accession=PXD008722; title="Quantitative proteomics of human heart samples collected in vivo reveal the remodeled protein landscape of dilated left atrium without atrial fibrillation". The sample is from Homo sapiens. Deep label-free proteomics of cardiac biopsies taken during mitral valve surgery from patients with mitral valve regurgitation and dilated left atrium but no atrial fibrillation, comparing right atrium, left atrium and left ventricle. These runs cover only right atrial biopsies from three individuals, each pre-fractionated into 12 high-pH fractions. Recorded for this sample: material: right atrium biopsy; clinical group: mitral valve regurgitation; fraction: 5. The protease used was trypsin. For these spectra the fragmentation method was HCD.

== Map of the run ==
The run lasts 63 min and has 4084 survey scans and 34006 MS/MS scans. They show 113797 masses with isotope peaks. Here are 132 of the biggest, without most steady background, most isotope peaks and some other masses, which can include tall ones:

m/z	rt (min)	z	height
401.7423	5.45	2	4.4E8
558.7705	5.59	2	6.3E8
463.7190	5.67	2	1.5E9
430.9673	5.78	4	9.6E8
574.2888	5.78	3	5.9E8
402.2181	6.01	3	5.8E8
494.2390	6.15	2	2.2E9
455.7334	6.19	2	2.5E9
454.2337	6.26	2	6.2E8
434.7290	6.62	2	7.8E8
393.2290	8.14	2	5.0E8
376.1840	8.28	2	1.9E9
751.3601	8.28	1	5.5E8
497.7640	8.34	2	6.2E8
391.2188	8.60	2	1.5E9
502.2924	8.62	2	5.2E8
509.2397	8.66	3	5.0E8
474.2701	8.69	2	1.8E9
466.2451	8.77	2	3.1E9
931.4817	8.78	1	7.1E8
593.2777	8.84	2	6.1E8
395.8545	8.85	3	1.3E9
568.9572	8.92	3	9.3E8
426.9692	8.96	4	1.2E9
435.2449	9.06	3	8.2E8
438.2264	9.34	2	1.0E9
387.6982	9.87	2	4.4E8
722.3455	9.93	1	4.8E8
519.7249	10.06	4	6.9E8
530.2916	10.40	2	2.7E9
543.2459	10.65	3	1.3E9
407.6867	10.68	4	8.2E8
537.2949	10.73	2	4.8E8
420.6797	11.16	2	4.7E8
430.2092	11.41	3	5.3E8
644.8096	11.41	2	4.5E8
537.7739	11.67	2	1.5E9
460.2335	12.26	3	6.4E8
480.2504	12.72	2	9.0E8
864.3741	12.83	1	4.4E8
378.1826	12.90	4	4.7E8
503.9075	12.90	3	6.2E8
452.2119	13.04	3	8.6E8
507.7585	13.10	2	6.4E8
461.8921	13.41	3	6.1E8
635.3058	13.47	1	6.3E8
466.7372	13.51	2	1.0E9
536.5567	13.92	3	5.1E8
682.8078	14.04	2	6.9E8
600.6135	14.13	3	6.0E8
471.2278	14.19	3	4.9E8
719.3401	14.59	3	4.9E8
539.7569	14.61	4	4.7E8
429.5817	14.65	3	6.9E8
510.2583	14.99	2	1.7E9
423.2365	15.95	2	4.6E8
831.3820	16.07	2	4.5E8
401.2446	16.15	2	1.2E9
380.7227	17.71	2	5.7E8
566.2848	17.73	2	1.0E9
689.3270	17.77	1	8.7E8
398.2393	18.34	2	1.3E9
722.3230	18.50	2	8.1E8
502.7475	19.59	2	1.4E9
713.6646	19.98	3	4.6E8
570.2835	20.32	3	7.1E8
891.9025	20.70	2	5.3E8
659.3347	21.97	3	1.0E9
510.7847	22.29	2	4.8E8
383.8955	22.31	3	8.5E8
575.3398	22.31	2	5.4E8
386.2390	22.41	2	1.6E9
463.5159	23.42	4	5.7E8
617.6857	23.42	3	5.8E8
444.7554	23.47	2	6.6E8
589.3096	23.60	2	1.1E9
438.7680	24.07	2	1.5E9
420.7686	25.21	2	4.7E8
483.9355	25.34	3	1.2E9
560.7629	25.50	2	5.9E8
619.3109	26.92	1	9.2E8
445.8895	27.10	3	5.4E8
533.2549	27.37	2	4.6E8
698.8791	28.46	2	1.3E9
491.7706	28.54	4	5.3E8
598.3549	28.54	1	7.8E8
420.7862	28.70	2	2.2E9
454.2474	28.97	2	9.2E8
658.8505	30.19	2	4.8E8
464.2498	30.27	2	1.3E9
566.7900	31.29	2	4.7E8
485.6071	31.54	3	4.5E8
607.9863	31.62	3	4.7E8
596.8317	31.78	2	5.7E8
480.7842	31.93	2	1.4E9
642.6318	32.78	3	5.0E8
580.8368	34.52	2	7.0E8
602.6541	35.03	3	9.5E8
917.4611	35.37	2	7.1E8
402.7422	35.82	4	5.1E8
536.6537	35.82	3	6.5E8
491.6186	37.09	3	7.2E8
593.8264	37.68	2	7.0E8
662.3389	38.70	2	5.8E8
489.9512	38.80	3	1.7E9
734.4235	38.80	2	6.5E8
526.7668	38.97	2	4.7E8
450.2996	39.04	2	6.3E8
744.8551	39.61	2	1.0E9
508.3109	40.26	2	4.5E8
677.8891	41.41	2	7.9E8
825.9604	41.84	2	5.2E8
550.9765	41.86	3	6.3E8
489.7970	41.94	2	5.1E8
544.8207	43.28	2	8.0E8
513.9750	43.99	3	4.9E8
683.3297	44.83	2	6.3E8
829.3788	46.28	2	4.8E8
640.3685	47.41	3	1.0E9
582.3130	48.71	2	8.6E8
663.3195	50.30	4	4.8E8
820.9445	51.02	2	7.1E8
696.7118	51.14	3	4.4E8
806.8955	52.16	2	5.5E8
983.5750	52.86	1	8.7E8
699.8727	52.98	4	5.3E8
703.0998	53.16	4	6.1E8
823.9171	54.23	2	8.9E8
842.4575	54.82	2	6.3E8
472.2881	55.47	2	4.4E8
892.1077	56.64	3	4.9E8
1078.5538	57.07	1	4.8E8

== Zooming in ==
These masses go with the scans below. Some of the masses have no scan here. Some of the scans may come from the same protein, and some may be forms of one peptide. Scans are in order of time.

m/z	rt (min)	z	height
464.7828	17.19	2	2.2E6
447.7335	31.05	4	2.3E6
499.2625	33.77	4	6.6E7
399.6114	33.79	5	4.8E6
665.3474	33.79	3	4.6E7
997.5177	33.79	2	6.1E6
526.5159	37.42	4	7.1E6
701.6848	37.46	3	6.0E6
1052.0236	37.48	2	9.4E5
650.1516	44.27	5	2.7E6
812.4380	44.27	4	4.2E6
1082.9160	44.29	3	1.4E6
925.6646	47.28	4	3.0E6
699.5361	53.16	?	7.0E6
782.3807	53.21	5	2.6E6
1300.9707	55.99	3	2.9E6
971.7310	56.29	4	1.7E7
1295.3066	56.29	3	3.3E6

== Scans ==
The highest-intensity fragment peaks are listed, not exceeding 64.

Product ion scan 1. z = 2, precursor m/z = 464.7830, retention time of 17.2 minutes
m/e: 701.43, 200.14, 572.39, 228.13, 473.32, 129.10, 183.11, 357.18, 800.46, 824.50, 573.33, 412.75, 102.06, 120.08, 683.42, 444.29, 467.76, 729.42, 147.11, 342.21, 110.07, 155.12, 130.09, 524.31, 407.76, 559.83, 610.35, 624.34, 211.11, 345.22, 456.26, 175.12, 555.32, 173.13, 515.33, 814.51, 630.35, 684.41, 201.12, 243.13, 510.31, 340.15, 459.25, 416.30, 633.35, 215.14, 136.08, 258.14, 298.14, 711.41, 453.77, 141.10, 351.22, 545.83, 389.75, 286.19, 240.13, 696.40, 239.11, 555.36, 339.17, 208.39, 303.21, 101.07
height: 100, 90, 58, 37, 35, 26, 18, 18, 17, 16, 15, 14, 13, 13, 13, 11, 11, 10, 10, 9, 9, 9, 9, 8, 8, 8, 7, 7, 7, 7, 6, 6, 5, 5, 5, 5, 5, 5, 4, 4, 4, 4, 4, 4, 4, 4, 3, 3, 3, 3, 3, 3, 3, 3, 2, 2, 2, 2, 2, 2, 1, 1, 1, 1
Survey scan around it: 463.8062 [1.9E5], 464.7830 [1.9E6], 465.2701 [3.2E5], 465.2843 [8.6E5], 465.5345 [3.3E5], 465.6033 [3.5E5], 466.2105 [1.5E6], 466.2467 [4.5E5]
Labelled peaks: {"147.11": "y1 +K", "303.21": "y2 +R", "416.30": "y3 +I", "473.32": "y4 +G", "572.39": "y5 +V", "701.43": "y6 +E", "351.22": "y6++", "814.51": "y7 +L", "407.76": "y7++", "228.13": "b2 +NL", "357.18": "b3 +E", "129.10": "y1-H2O", "130.09": "y1-NH3", "286.19": "y2-NH3", "555.36": "y5-NH3", "683.42": "y6-H2O", "342.21": "y6-H2O++", "211.11": "b2-NH3", "339.17": "b3-H2O", "340.15": "b3-NH3", "200.14": "a2", "456.26": "prec-NH3++", "215.14": "int. LE-CO", "243.13": "int. LE", "102.06": "immonium E"}
Possible identities:
  NLEVGIRK (0.99)
From: Leydig cell tumor 10 kDa protein homolog (C19orf53, Q9UNZ5)

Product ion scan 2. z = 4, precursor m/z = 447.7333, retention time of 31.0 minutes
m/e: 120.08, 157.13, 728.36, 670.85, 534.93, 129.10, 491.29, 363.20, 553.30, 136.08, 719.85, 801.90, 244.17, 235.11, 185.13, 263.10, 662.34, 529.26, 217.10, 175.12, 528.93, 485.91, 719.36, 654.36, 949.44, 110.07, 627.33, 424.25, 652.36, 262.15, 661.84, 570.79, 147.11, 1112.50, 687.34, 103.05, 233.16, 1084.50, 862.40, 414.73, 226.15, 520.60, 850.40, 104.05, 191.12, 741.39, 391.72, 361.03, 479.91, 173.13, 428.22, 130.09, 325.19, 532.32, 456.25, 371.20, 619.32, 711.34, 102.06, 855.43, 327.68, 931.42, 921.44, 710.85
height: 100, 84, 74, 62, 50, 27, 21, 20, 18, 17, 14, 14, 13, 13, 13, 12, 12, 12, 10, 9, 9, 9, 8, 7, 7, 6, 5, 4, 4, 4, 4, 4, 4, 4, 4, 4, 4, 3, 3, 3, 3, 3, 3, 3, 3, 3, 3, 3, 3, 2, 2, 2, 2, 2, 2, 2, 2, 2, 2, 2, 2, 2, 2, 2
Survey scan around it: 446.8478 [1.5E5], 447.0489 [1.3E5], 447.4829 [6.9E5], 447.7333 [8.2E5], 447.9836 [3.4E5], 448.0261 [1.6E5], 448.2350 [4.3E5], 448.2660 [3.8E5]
Labelled peaks: {"175.12": "y1 +R", "262.15": "y2 +S", "363.20": "y3 +T", "491.29": "y4 +K", "654.36": "y5 +Y", "327.68": "y5++", "741.39": "y6 +S", "371.20": "y6++", "855.43": "y7 +N", "428.22": "y7++", "570.79": "y9++ +RE", "627.33": "y10++ +L", "670.85": "y11++ +S", "728.36": "y12++ +D", "485.91": "y12+++", "801.90": "y13++ +F", "534.93": "y13+++", "185.13": "b2 +AI", "661.84": "y11-H2O++", "662.34": "y11-NH3++", "719.36": "y12-H2O++", "719.85": "y12-NH3++", "157.13": "a2", "235.11": "int. FD-CO", "263.10": "int. FD", "102.06": "immonium E", "120.08": "immonium F", "136.08": "immonium Y"}
Possible identities:
  AIFDSLRENSYKTSR with an M+1 precursor (0.99)
From: Ankyrin repeat domain-containing protein 1 (ANKRD1, Q15327)

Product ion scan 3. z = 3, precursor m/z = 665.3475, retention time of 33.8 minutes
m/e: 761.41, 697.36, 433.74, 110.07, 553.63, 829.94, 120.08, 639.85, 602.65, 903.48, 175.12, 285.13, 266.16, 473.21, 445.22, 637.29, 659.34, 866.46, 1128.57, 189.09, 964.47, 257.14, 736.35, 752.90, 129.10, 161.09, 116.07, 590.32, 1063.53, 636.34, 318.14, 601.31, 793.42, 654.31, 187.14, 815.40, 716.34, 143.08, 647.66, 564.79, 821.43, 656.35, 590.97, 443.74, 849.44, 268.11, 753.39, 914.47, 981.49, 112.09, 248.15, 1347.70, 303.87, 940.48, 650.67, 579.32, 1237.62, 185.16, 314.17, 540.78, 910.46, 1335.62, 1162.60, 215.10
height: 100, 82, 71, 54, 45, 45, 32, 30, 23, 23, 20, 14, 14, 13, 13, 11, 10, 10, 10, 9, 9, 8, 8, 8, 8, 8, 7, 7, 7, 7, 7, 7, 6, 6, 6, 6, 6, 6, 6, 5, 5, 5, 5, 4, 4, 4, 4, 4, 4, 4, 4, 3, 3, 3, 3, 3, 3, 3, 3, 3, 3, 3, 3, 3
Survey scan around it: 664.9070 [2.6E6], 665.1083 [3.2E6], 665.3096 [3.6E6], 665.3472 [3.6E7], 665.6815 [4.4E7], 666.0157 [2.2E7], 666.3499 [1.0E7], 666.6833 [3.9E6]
Labelled peaks: {"175.12": "y1 +R", "654.31": "y4 +C(cam)YR", "866.46": "y6 +LV", "433.74": "y6++", "981.49": "y7 +D", "540.78": "y8++ +V", "590.32": "y9++ +V", "639.85": "y10++ +V", "697.36": "y11++ +D", "761.41": "y12++ +K", "829.94": "y13++ +H", "553.63": "y13+++", "903.48": "y14++ +F", "602.65": "y14+++", "636.34": "y15+++ +T", "189.09": "b2 +ST", "473.21": "b4 +FH", "601.31": "b5 +K", "716.34": "b6 +D", "815.40": "b7 +V", "914.47": "b8 +V", "1128.57": "b10 +VD", "564.79": "b10++", "910.46": "b15++", "637.29": "y4-NH3", "736.35": "y5-NH3", "849.44": "y6-NH3", "964.47": "y7-NH3", "1063.53": "y8-NH3", "1162.60": "y9-NH3", "752.90": "y12-NH3++", "821.43": "y13-NH3++", "318.14": "b3-H2O", "161.09": "a2", "445.22": "a4", "659.34": "prec-H2O+++", "215.10": "int. DV", "257.14": "int. FH-CO", "266.16": "int. HK", "285.13": "int. FH", "314.17": "int. DVV", "110.07": "immonium H", "112.09": "immonium R-NH3", "120.08": "immonium F"}
Possible identities:
  STFHKDVVVDLVC(cam)YRR (0.99)
From: 2-oxoglutarate dehydrogenase complex component E1 (OGDH, Q02218)

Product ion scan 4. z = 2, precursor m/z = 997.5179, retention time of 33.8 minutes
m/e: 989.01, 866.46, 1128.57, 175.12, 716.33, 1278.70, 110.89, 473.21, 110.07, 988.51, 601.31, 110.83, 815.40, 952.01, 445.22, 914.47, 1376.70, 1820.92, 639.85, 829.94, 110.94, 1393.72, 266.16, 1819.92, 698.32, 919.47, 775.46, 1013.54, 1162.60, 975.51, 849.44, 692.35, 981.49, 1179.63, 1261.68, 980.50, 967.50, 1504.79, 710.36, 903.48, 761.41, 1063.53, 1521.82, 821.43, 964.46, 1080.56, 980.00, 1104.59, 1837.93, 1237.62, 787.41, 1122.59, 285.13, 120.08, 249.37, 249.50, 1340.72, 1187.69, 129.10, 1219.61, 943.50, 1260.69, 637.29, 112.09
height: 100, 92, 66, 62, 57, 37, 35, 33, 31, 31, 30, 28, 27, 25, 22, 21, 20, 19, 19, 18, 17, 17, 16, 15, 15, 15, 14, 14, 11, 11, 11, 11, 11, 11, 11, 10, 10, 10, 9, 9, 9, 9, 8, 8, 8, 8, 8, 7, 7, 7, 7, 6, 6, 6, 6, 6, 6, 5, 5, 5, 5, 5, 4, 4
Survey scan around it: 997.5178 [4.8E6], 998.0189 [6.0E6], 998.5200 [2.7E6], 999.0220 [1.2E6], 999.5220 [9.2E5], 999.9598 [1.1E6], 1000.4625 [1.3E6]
Same neutral mass as scan 3, at another charge and at about the same time. The peaks in common include that scan's b10, y1, y6, y7, y10++, y12++, y13++ and y14++.
Labelled peaks: {"175.12": "y1 +R", "866.46": "y6", "981.49": "y7 +D", "1080.56": "y8 +V", "1179.63": "y9 +V", "1278.70": "y10 +V", "639.85": "y10++", "1393.72": "y11 +D", "1521.82": "y12 +K", "761.41": "y12++", "829.94": "y13++ +H", "903.48": "y14++ +F", "473.21": "b4", "601.31": "b5 +K", "716.33": "b6 +D", "815.40": "b7 +V", "914.47": "b8 +V", "1013.54": "b9 +V", "1128.57": "b10 +D", "1340.72": "b12 +LV", "1819.92": "b15 +C(cam)YR", "637.29": "y4-NH3", "849.44": "y6-NH3", "964.46": "y7-NH3", "1063.53": "y8-NH3", "1162.60": "y9-NH3", "1260.69": "y10-H2O", "1261.68": "y10-NH3", "1376.70": "y11-NH3", "1504.79": "y12-NH3", "821.43": "y13-NH3++", "698.32": "b6-H2O", "445.22": "a4", "787.41": "a7", "988.51": "prec-H2O++", "989.01": "prec-NH3++", "266.16": "int. HK", "285.13": "int. FH", "110.07": "immonium H", "112.09": "immonium R-NH3", "120.08": "immonium F", "1820.92": "b15 13C"}
Possible identities:
  STFHKDVVVDLVC(cam)YRR (0.99)
From: 2-oxoglutarate dehydrogenase complex component E1 (OGDH, Q02218)

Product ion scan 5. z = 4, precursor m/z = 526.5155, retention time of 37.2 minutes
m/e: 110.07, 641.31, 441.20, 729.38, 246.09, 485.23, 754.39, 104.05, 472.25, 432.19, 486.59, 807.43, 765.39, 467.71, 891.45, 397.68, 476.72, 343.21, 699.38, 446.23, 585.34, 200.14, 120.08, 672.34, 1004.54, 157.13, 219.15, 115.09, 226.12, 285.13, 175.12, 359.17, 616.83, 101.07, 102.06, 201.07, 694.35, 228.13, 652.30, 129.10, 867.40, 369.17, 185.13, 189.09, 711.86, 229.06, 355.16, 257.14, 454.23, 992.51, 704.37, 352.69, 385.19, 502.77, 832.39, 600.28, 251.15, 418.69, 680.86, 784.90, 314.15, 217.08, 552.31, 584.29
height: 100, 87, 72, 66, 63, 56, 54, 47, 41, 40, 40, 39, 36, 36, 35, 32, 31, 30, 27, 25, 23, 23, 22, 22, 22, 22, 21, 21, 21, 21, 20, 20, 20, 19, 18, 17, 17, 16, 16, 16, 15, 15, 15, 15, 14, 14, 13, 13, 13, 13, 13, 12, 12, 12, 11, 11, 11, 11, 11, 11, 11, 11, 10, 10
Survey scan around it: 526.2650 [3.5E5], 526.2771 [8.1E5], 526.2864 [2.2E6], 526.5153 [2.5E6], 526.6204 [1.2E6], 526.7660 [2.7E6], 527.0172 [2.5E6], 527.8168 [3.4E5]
Labelled peaks: {"175.12": "y1 +R", "584.29": "y5", "641.31": "y6 +G", "754.39": "y7 +I", "891.45": "y8 +H", "446.23": "y8++", "1004.54": "y9 +L", "502.77": "y9++", "552.31": "y10++ +V", "616.83": "y11++ +E", "680.86": "y12++ +Q", "729.38": "y13++ +P", "486.59": "y13+++", "246.09": "b2 +MN", "359.17": "b3 +L", "672.34": "y12-NH3++", "784.90": "y14-H2O++", "229.06": "b2-NH3", "157.13": "int. LA-CO", "185.13": "int. LA", "189.09": "int. SE-CO", "200.14": "int. NL-CO", "217.08": "int. SE", "226.12": "int. PQ", "228.13": "int. NL", "251.15": "int. LH", "355.16": "int. EPQ", "704.37": "int. PQEVLH", "101.07": "immonium Q", "102.06": "immonium E", "104.05": "immonium M", "110.07": "immonium H"}
Possible identities:
  MNLASEPQEVLHIGSAHNR (0.99)
From: PDZ and LIM domain protein 1 (PDLIM1, O00151)

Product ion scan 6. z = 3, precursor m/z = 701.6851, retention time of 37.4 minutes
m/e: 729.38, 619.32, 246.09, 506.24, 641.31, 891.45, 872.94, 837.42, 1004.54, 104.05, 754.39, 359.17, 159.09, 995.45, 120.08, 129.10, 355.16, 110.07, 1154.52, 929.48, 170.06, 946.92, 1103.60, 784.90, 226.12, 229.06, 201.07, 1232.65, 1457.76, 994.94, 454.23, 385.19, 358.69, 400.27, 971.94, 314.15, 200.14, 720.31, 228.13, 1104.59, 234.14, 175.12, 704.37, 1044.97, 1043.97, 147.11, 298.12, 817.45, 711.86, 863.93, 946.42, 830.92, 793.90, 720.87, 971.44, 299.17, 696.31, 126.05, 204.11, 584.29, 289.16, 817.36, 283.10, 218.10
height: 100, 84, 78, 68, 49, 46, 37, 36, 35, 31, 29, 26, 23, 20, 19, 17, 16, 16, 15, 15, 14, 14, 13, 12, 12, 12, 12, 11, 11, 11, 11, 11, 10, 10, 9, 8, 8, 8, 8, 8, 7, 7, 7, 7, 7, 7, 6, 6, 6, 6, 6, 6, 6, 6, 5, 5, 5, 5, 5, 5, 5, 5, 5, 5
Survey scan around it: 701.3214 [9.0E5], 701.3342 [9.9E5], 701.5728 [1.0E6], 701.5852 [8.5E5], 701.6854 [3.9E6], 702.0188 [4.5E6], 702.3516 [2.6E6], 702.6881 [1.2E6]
The same neutral mass as scan 5, in a different charge state and at about the same time. Shared peaks include scan 5's b3, y1, y5, y6, y7, y8, y9 and y13++.
Labelled peaks: {"175.12": "y1 +R", "289.16": "y2 +N", "584.29": "y5 +SAH", "641.31": "y6 +G", "754.39": "y7 +I", "891.45": "y8 +H", "1004.54": "y9 +L", "1103.60": "y10 +V", "1232.65": "y11 +E", "1457.76": "y13 +PQ", "729.38": "y13++", "793.90": "y14++ +E", "837.42": "y15++ +S", "872.94": "y16++ +A", "929.48": "y17++ +L", "246.09": "b2 +MN", "359.17": "b3 +L", "720.87": "y13-NH3++", "784.90": "y14-H2O++", "863.93": "y16-H2O++", "229.06": "b2-NH3", "218.10": "a2", "200.14": "int. NL-CO", "226.12": "int. PQ", "228.13": "int. NL", "299.17": "int. NLA", "355.16": "int. EPQ", "454.23": "int. PQEV", "704.37": "int. PQEVLH", "104.05": "immonium M", "110.07": "immonium H"}
Possible identities:
  MNLASEPQEVLHIGSAHNR (0.99)
From: PDZ and LIM domain protein 1 (PDLIM1, O00151)

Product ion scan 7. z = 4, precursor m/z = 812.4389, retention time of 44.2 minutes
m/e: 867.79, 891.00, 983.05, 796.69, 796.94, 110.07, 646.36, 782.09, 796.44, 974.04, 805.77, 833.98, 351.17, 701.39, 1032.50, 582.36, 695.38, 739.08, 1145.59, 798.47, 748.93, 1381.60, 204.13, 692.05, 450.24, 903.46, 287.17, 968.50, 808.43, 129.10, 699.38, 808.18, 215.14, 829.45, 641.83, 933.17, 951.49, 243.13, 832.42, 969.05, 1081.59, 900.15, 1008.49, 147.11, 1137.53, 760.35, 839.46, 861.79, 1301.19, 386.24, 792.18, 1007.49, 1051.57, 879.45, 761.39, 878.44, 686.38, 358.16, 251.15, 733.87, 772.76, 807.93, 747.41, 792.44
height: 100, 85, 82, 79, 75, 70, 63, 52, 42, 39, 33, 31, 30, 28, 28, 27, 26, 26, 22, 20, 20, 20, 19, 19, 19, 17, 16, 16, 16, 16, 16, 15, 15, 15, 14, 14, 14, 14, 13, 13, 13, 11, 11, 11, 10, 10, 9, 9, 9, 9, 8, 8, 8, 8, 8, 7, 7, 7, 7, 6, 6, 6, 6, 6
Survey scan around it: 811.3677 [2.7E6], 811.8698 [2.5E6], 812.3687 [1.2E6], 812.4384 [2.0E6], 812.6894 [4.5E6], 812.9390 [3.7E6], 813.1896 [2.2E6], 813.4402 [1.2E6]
Labelled peaks: {"147.11": "y1 +K", "204.13": "y2 +G", "351.17": "y3 +M(ox)", "450.24": "y4 +V", "646.36": "y6 +PV", "761.39": "y7 +D", "832.42": "y8 +A", "903.46": "y9 +A", "1032.50": "y10 +E", "1145.59": "y11 +L", "641.83": "y12++ +H", "733.87": "y14++ +PS", "699.38": "b6", "748.93": "b13++", "798.47": "b14++ +V", "833.98": "b15++ +A", "891.00": "b16++ +N", "983.05": "b18++ +PS", "1051.57": "b19++ +H", "701.39": "b19+++", "739.08": "b20+++ +L", "782.09": "b21+++ +E", "805.77": "b22+++ +A", "829.45": "b23+++ +A", "1301.19": "b24++ +D", "867.79": "b24+++", "900.15": "b25+++ +P", "933.17": "b26+++ +V", "129.10": "y1-H2O", "287.17": "y3-CH4SO", "386.24": "y4-CH4SO", "582.36": "y6-CH4SO", "839.46": "y9-CH4SO", "968.50": "y10-CH4SO", "1081.59": "y11-CH4SO", "974.04": "b18-H2O++", "796.44": "prec-CH4SO++++", "807.93": "prec-H2O++++", "808.18": "prec-NH3++++", "215.14": "int. IT", "243.13": "int. LE", "251.15": "int. HL", "110.07": "immonium H", "796.69": "prec-CH4SO++++ 13C", "796.94": "prec-CH4SO++++ 13C2", "808.43": "prec-NH3++++ 13C"}
Possible identities:
  INRVTDRNITLSLVANPSHLEAADPVVM(ox)GK (0.99)
From: 2-oxoglutarate dehydrogenase complex component E1 (OGDH, Q02218)

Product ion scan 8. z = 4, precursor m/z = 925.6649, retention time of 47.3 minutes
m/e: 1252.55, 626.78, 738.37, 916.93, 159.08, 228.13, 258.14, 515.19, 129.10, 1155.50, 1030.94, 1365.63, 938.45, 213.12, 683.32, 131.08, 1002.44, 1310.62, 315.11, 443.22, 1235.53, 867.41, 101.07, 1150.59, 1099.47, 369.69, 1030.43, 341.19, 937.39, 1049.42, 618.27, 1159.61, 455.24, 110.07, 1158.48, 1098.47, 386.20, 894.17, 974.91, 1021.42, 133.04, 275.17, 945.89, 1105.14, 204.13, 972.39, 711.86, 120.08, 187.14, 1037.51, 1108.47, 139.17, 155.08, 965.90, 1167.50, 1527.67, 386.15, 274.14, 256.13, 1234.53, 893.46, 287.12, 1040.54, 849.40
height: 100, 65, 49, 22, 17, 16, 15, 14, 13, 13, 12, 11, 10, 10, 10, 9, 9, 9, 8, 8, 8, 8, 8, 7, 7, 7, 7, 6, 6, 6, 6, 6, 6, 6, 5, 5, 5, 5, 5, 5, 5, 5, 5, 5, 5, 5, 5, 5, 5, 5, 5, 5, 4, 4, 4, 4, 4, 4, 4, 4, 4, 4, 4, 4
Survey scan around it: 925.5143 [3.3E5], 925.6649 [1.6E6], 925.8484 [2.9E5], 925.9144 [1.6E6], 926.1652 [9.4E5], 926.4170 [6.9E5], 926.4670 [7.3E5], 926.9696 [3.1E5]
Labelled peaks: {"204.13": "y2 +GK", "275.17": "y3 +A", "916.93": "y18++", "1167.50": "y23++", "1365.63": "b17", "129.10": "y1-H2O", "258.14": "y3-NH3", "1158.48": "y23-H2O++", "101.07": "immonium Q"}
Possible identities:
  GWTGAAAGAGGATAAPPSGNQN(deam)GAEGDQINASKNEEDAGK with an M+1 precursor (0.30)
  GWTGAAAGAGGATAAPPSGN(deam)QNGAEGDQINASKNEEDAGK with an M+1 precursor (0.05)
  GWTGAAAGAGGATAAPPSGNQNGAEGDQINASKN(deam)EEDAGK with an M+1 precursor (0.05)
From: Heterogeneous nuclear ribonucleoprotein A/B (HNRNPAB, Q99729), if the peptide is right

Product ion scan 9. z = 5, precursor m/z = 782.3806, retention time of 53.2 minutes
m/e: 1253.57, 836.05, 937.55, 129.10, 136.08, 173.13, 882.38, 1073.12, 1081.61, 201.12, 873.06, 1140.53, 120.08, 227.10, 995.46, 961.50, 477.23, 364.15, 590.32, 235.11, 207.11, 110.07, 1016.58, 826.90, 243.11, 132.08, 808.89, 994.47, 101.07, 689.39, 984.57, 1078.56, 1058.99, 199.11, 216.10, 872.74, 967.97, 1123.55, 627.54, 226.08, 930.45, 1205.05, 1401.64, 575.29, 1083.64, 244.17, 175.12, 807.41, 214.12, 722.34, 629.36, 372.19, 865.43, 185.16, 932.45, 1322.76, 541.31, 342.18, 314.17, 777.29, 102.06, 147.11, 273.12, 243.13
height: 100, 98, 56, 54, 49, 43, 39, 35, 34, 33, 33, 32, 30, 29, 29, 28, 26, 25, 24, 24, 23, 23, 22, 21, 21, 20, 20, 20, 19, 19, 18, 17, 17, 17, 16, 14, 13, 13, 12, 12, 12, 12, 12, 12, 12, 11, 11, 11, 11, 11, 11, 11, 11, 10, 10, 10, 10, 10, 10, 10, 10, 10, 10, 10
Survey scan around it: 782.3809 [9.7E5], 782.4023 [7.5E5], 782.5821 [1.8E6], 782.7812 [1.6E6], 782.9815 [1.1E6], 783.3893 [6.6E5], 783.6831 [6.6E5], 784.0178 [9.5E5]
Labelled peaks: {"175.12": "y1 +R", "722.34": "y6", "882.38": "y7 +C(cam)", "995.46": "y8 +I", "1123.55": "y9 +K", "1401.64": "y11 +YD", "808.89": "y13++ +SK", "865.43": "y14++ +I", "994.47": "y16++ +EE", "1058.99": "y17++ +E", "1140.53": "y18++ +Y", "1205.05": "y19++ +E", "1253.57": "y20++ +P", "836.05": "y20+++", "235.11": "b2 +YA", "364.15": "b3 +E", "477.23": "b4 +L", "590.32": "b5 +L", "689.39": "b6 +V", "961.50": "b9 +SQG", "575.29": "y5-H2O", "207.11": "a2", "173.13": "int. IS-CO", "199.11": "int. PE-CO", "201.12": "int. IS", "214.12": "int. VN", "216.10": "int. SQ", "227.10": "int. PE", "243.11": "int. NQ", "243.13": "int. EL", "273.12": "int. SQG", "314.17": "int. AEL", "342.18": "int. VNQ", "372.19": "int. VSQG", "777.29": "int. PEYEEE", "101.07": "immonium Q", "102.06": "immonium E", "120.08": "immonium F", "136.08": "immonium Y"}
Possible identities:
  YAELLVSQGVVNQPEYEEEISKYDKIC(cam)EEAFAR with an M+1 precursor (0.90)
  YAELLVSQGVVN(deam)QPEYEEEISKYDKIC(cam)EEAFAR (0.05)
A deamidated peptide is hard to tell from a heavier isotope of the unmodified one.
From: 2-oxoglutarate dehydrogenase complex component E1 (OGDH, Q02218)

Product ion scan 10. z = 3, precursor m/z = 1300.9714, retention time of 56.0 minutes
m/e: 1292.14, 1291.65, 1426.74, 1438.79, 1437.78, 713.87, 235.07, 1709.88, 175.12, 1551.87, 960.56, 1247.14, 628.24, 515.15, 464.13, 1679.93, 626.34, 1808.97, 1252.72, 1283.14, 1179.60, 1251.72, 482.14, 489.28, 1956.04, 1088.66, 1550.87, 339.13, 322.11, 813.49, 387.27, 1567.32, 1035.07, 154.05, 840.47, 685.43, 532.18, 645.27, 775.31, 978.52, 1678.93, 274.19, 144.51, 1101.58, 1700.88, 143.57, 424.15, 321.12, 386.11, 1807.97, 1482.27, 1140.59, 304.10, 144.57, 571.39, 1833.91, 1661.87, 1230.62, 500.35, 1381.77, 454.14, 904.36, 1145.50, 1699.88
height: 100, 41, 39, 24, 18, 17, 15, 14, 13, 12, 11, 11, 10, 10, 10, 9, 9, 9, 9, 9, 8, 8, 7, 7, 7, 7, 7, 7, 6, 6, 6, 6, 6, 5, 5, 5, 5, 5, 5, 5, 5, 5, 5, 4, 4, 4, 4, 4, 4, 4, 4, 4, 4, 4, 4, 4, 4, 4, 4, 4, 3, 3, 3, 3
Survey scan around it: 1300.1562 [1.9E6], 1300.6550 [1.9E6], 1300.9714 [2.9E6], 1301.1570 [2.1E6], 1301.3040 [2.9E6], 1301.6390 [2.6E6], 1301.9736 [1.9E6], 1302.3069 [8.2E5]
Labelled peaks: {"175.12": "y1 +R", "489.28": "y5", "626.34": "y6 +H", "840.47": "y8 +TI", "1101.58": "y10 +NF", "1230.62": "y11 +E", "1426.74": "y13 +PV", "713.87": "y13++", "1699.88": "y16 +SSV", "1482.27": "y28++", "1567.32": "y30++ +GL", "1709.88": "y33++ +PST", "235.07": "b2 +SM(ox)", "322.11": "b3 +S", "482.14": "b4 +C(cam)", "1700.88": "y33-H2O++", "304.10": "b3-H2O", "464.13": "b4-H2O", "454.14": "a4"}
Possible identities:
  SM(ox)SC(cam)PSTGLTEDILTHIGNVASSVPVENFTIHGGLSR with an M+1 precursor (0.90)
From: 2-oxoglutarate dehydrogenase complex component E1 (OGDH, Q02218)

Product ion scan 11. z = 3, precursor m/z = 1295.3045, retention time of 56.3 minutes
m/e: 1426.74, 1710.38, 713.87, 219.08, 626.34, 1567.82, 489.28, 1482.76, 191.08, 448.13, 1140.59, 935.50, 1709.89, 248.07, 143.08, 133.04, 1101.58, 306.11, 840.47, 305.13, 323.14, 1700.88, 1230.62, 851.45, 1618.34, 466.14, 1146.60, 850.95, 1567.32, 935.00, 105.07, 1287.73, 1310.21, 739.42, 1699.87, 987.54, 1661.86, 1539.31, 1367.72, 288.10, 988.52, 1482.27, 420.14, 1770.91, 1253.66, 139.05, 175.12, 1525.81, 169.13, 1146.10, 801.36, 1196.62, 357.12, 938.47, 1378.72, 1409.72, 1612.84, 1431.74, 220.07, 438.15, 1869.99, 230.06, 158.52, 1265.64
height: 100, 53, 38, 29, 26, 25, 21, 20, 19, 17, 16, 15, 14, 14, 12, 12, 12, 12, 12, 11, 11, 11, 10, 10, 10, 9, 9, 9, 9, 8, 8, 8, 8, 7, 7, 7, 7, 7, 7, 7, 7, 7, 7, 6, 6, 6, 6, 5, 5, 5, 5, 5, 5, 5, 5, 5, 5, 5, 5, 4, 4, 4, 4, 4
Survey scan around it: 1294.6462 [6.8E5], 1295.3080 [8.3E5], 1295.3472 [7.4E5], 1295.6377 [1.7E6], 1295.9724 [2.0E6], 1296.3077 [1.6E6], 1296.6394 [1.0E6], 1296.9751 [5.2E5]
Labelled peaks: {"175.12": "y1 +R", "489.28": "y5", "626.34": "y6 +H", "739.42": "y7 +I", "840.47": "y8 +T", "987.54": "y9 +F", "1101.58": "y10 +N", "1230.62": "y11 +E", "1426.74": "y13 +PV", "713.87": "y13++", "1525.81": "y14 +V", "1612.84": "y15 +S", "1699.87": "y16 +S", "1770.91": "y17 +A", "1869.99": "y18 +V", "935.50": "y18++", "1146.10": "y22++", "1196.62": "y23++ +T", "1431.74": "y27++", "1482.27": "y28++ +T", "1567.32": "y30++ +GL", "1709.89": "y33++ +PST", "219.08": "b2 +SM", "306.11": "b3 +S", "466.14": "b4 +C(cam)", "1409.72": "y13-NH3", "1700.88": "y33-H2O++", "288.10": "b3-H2O", "448.13": "b4-H2O", "191.08": "a2", "438.15": "a4", "220.07": "int. SC(cam)-CO", "230.06": "int. SC(cam)-H2O", "248.07": "int. SC(cam)", "133.04": "immonium C(cam)", "1146.60": "y22++ 13C", "1482.76": "y28++ 13C", "1567.82": "y30++ 13C", "1710.38": "y33++ 13C"}
Possible identities:
  SMSC(cam)PSTGLTEDILTHIGNVASSVPVENFTIHGGLSR (0.99)
From: 2-oxoglutarate dehydrogenase complex component E1 (OGDH, Q02218)

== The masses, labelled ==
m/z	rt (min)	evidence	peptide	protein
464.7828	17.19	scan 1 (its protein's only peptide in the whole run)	NLEVGIRK	C19orf53 (rests on one peptide)
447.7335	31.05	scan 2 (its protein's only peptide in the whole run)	AIFDSLRENSYKTSR with an M+1 precursor	ANKRD1 (rests on one peptide)
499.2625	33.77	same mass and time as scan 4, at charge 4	STFHKDVVVDLVC(cam)YRR	OGDH
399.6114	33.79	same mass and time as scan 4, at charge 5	STFHKDVVVDLVC(cam)YRR	OGDH
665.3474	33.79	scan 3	STFHKDVVVDLVC(cam)YRR	OGDH
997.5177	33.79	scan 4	STFHKDVVVDLVC(cam)YRR	OGDH
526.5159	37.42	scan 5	MNLASEPQEVLHIGSAHNR	PDLIM1
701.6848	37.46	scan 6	MNLASEPQEVLHIGSAHNR	PDLIM1
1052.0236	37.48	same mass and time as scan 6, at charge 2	MNLASEPQEVLHIGSAHNR	PDLIM1
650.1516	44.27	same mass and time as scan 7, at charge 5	INRVTDRNITLSLVANPSHLEAADPVVM(ox)GK	OGDH
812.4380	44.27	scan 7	INRVTDRNITLSLVANPSHLEAADPVVM(ox)GK	OGDH
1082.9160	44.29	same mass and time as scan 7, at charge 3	INRVTDRNITLSLVANPSHLEAADPVVM(ox)GK	OGDH
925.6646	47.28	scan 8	GWTGAAAGAGGATAAPPSGNQN(deam)GAEGDQINASKNEEDAGK with an M+1 precursor (only a guess)	HNRNPAB, if the peptide is right
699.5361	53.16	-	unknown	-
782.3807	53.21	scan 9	YAELLVSQGVVNQPEYEEEISKYDKIC(cam)EEAFAR with an M+1 precursor	OGDH
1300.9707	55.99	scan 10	SM(ox)SC(cam)PSTGLTEDILTHIGNVASSVPVENFTIHGGLSR with an M+1 precursor	OGDH
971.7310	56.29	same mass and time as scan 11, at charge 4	SMSC(cam)PSTGLTEDILTHIGNVASSVPVENFTIHGGLSR	OGDH
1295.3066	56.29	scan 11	SMSC(cam)PSTGLTEDILTHIGNVASSVPVENFTIHGGLSR	OGDH

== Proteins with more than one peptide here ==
- Scans 3, 4, 7, 9, 10 and 11: 4 peptides of 2-oxoglutarate dehydrogenase complex component E1 (OGDH, Q02218). These scans cover residues 358-387, 495-510, 540-572 and 601-637 of its 1023 residues.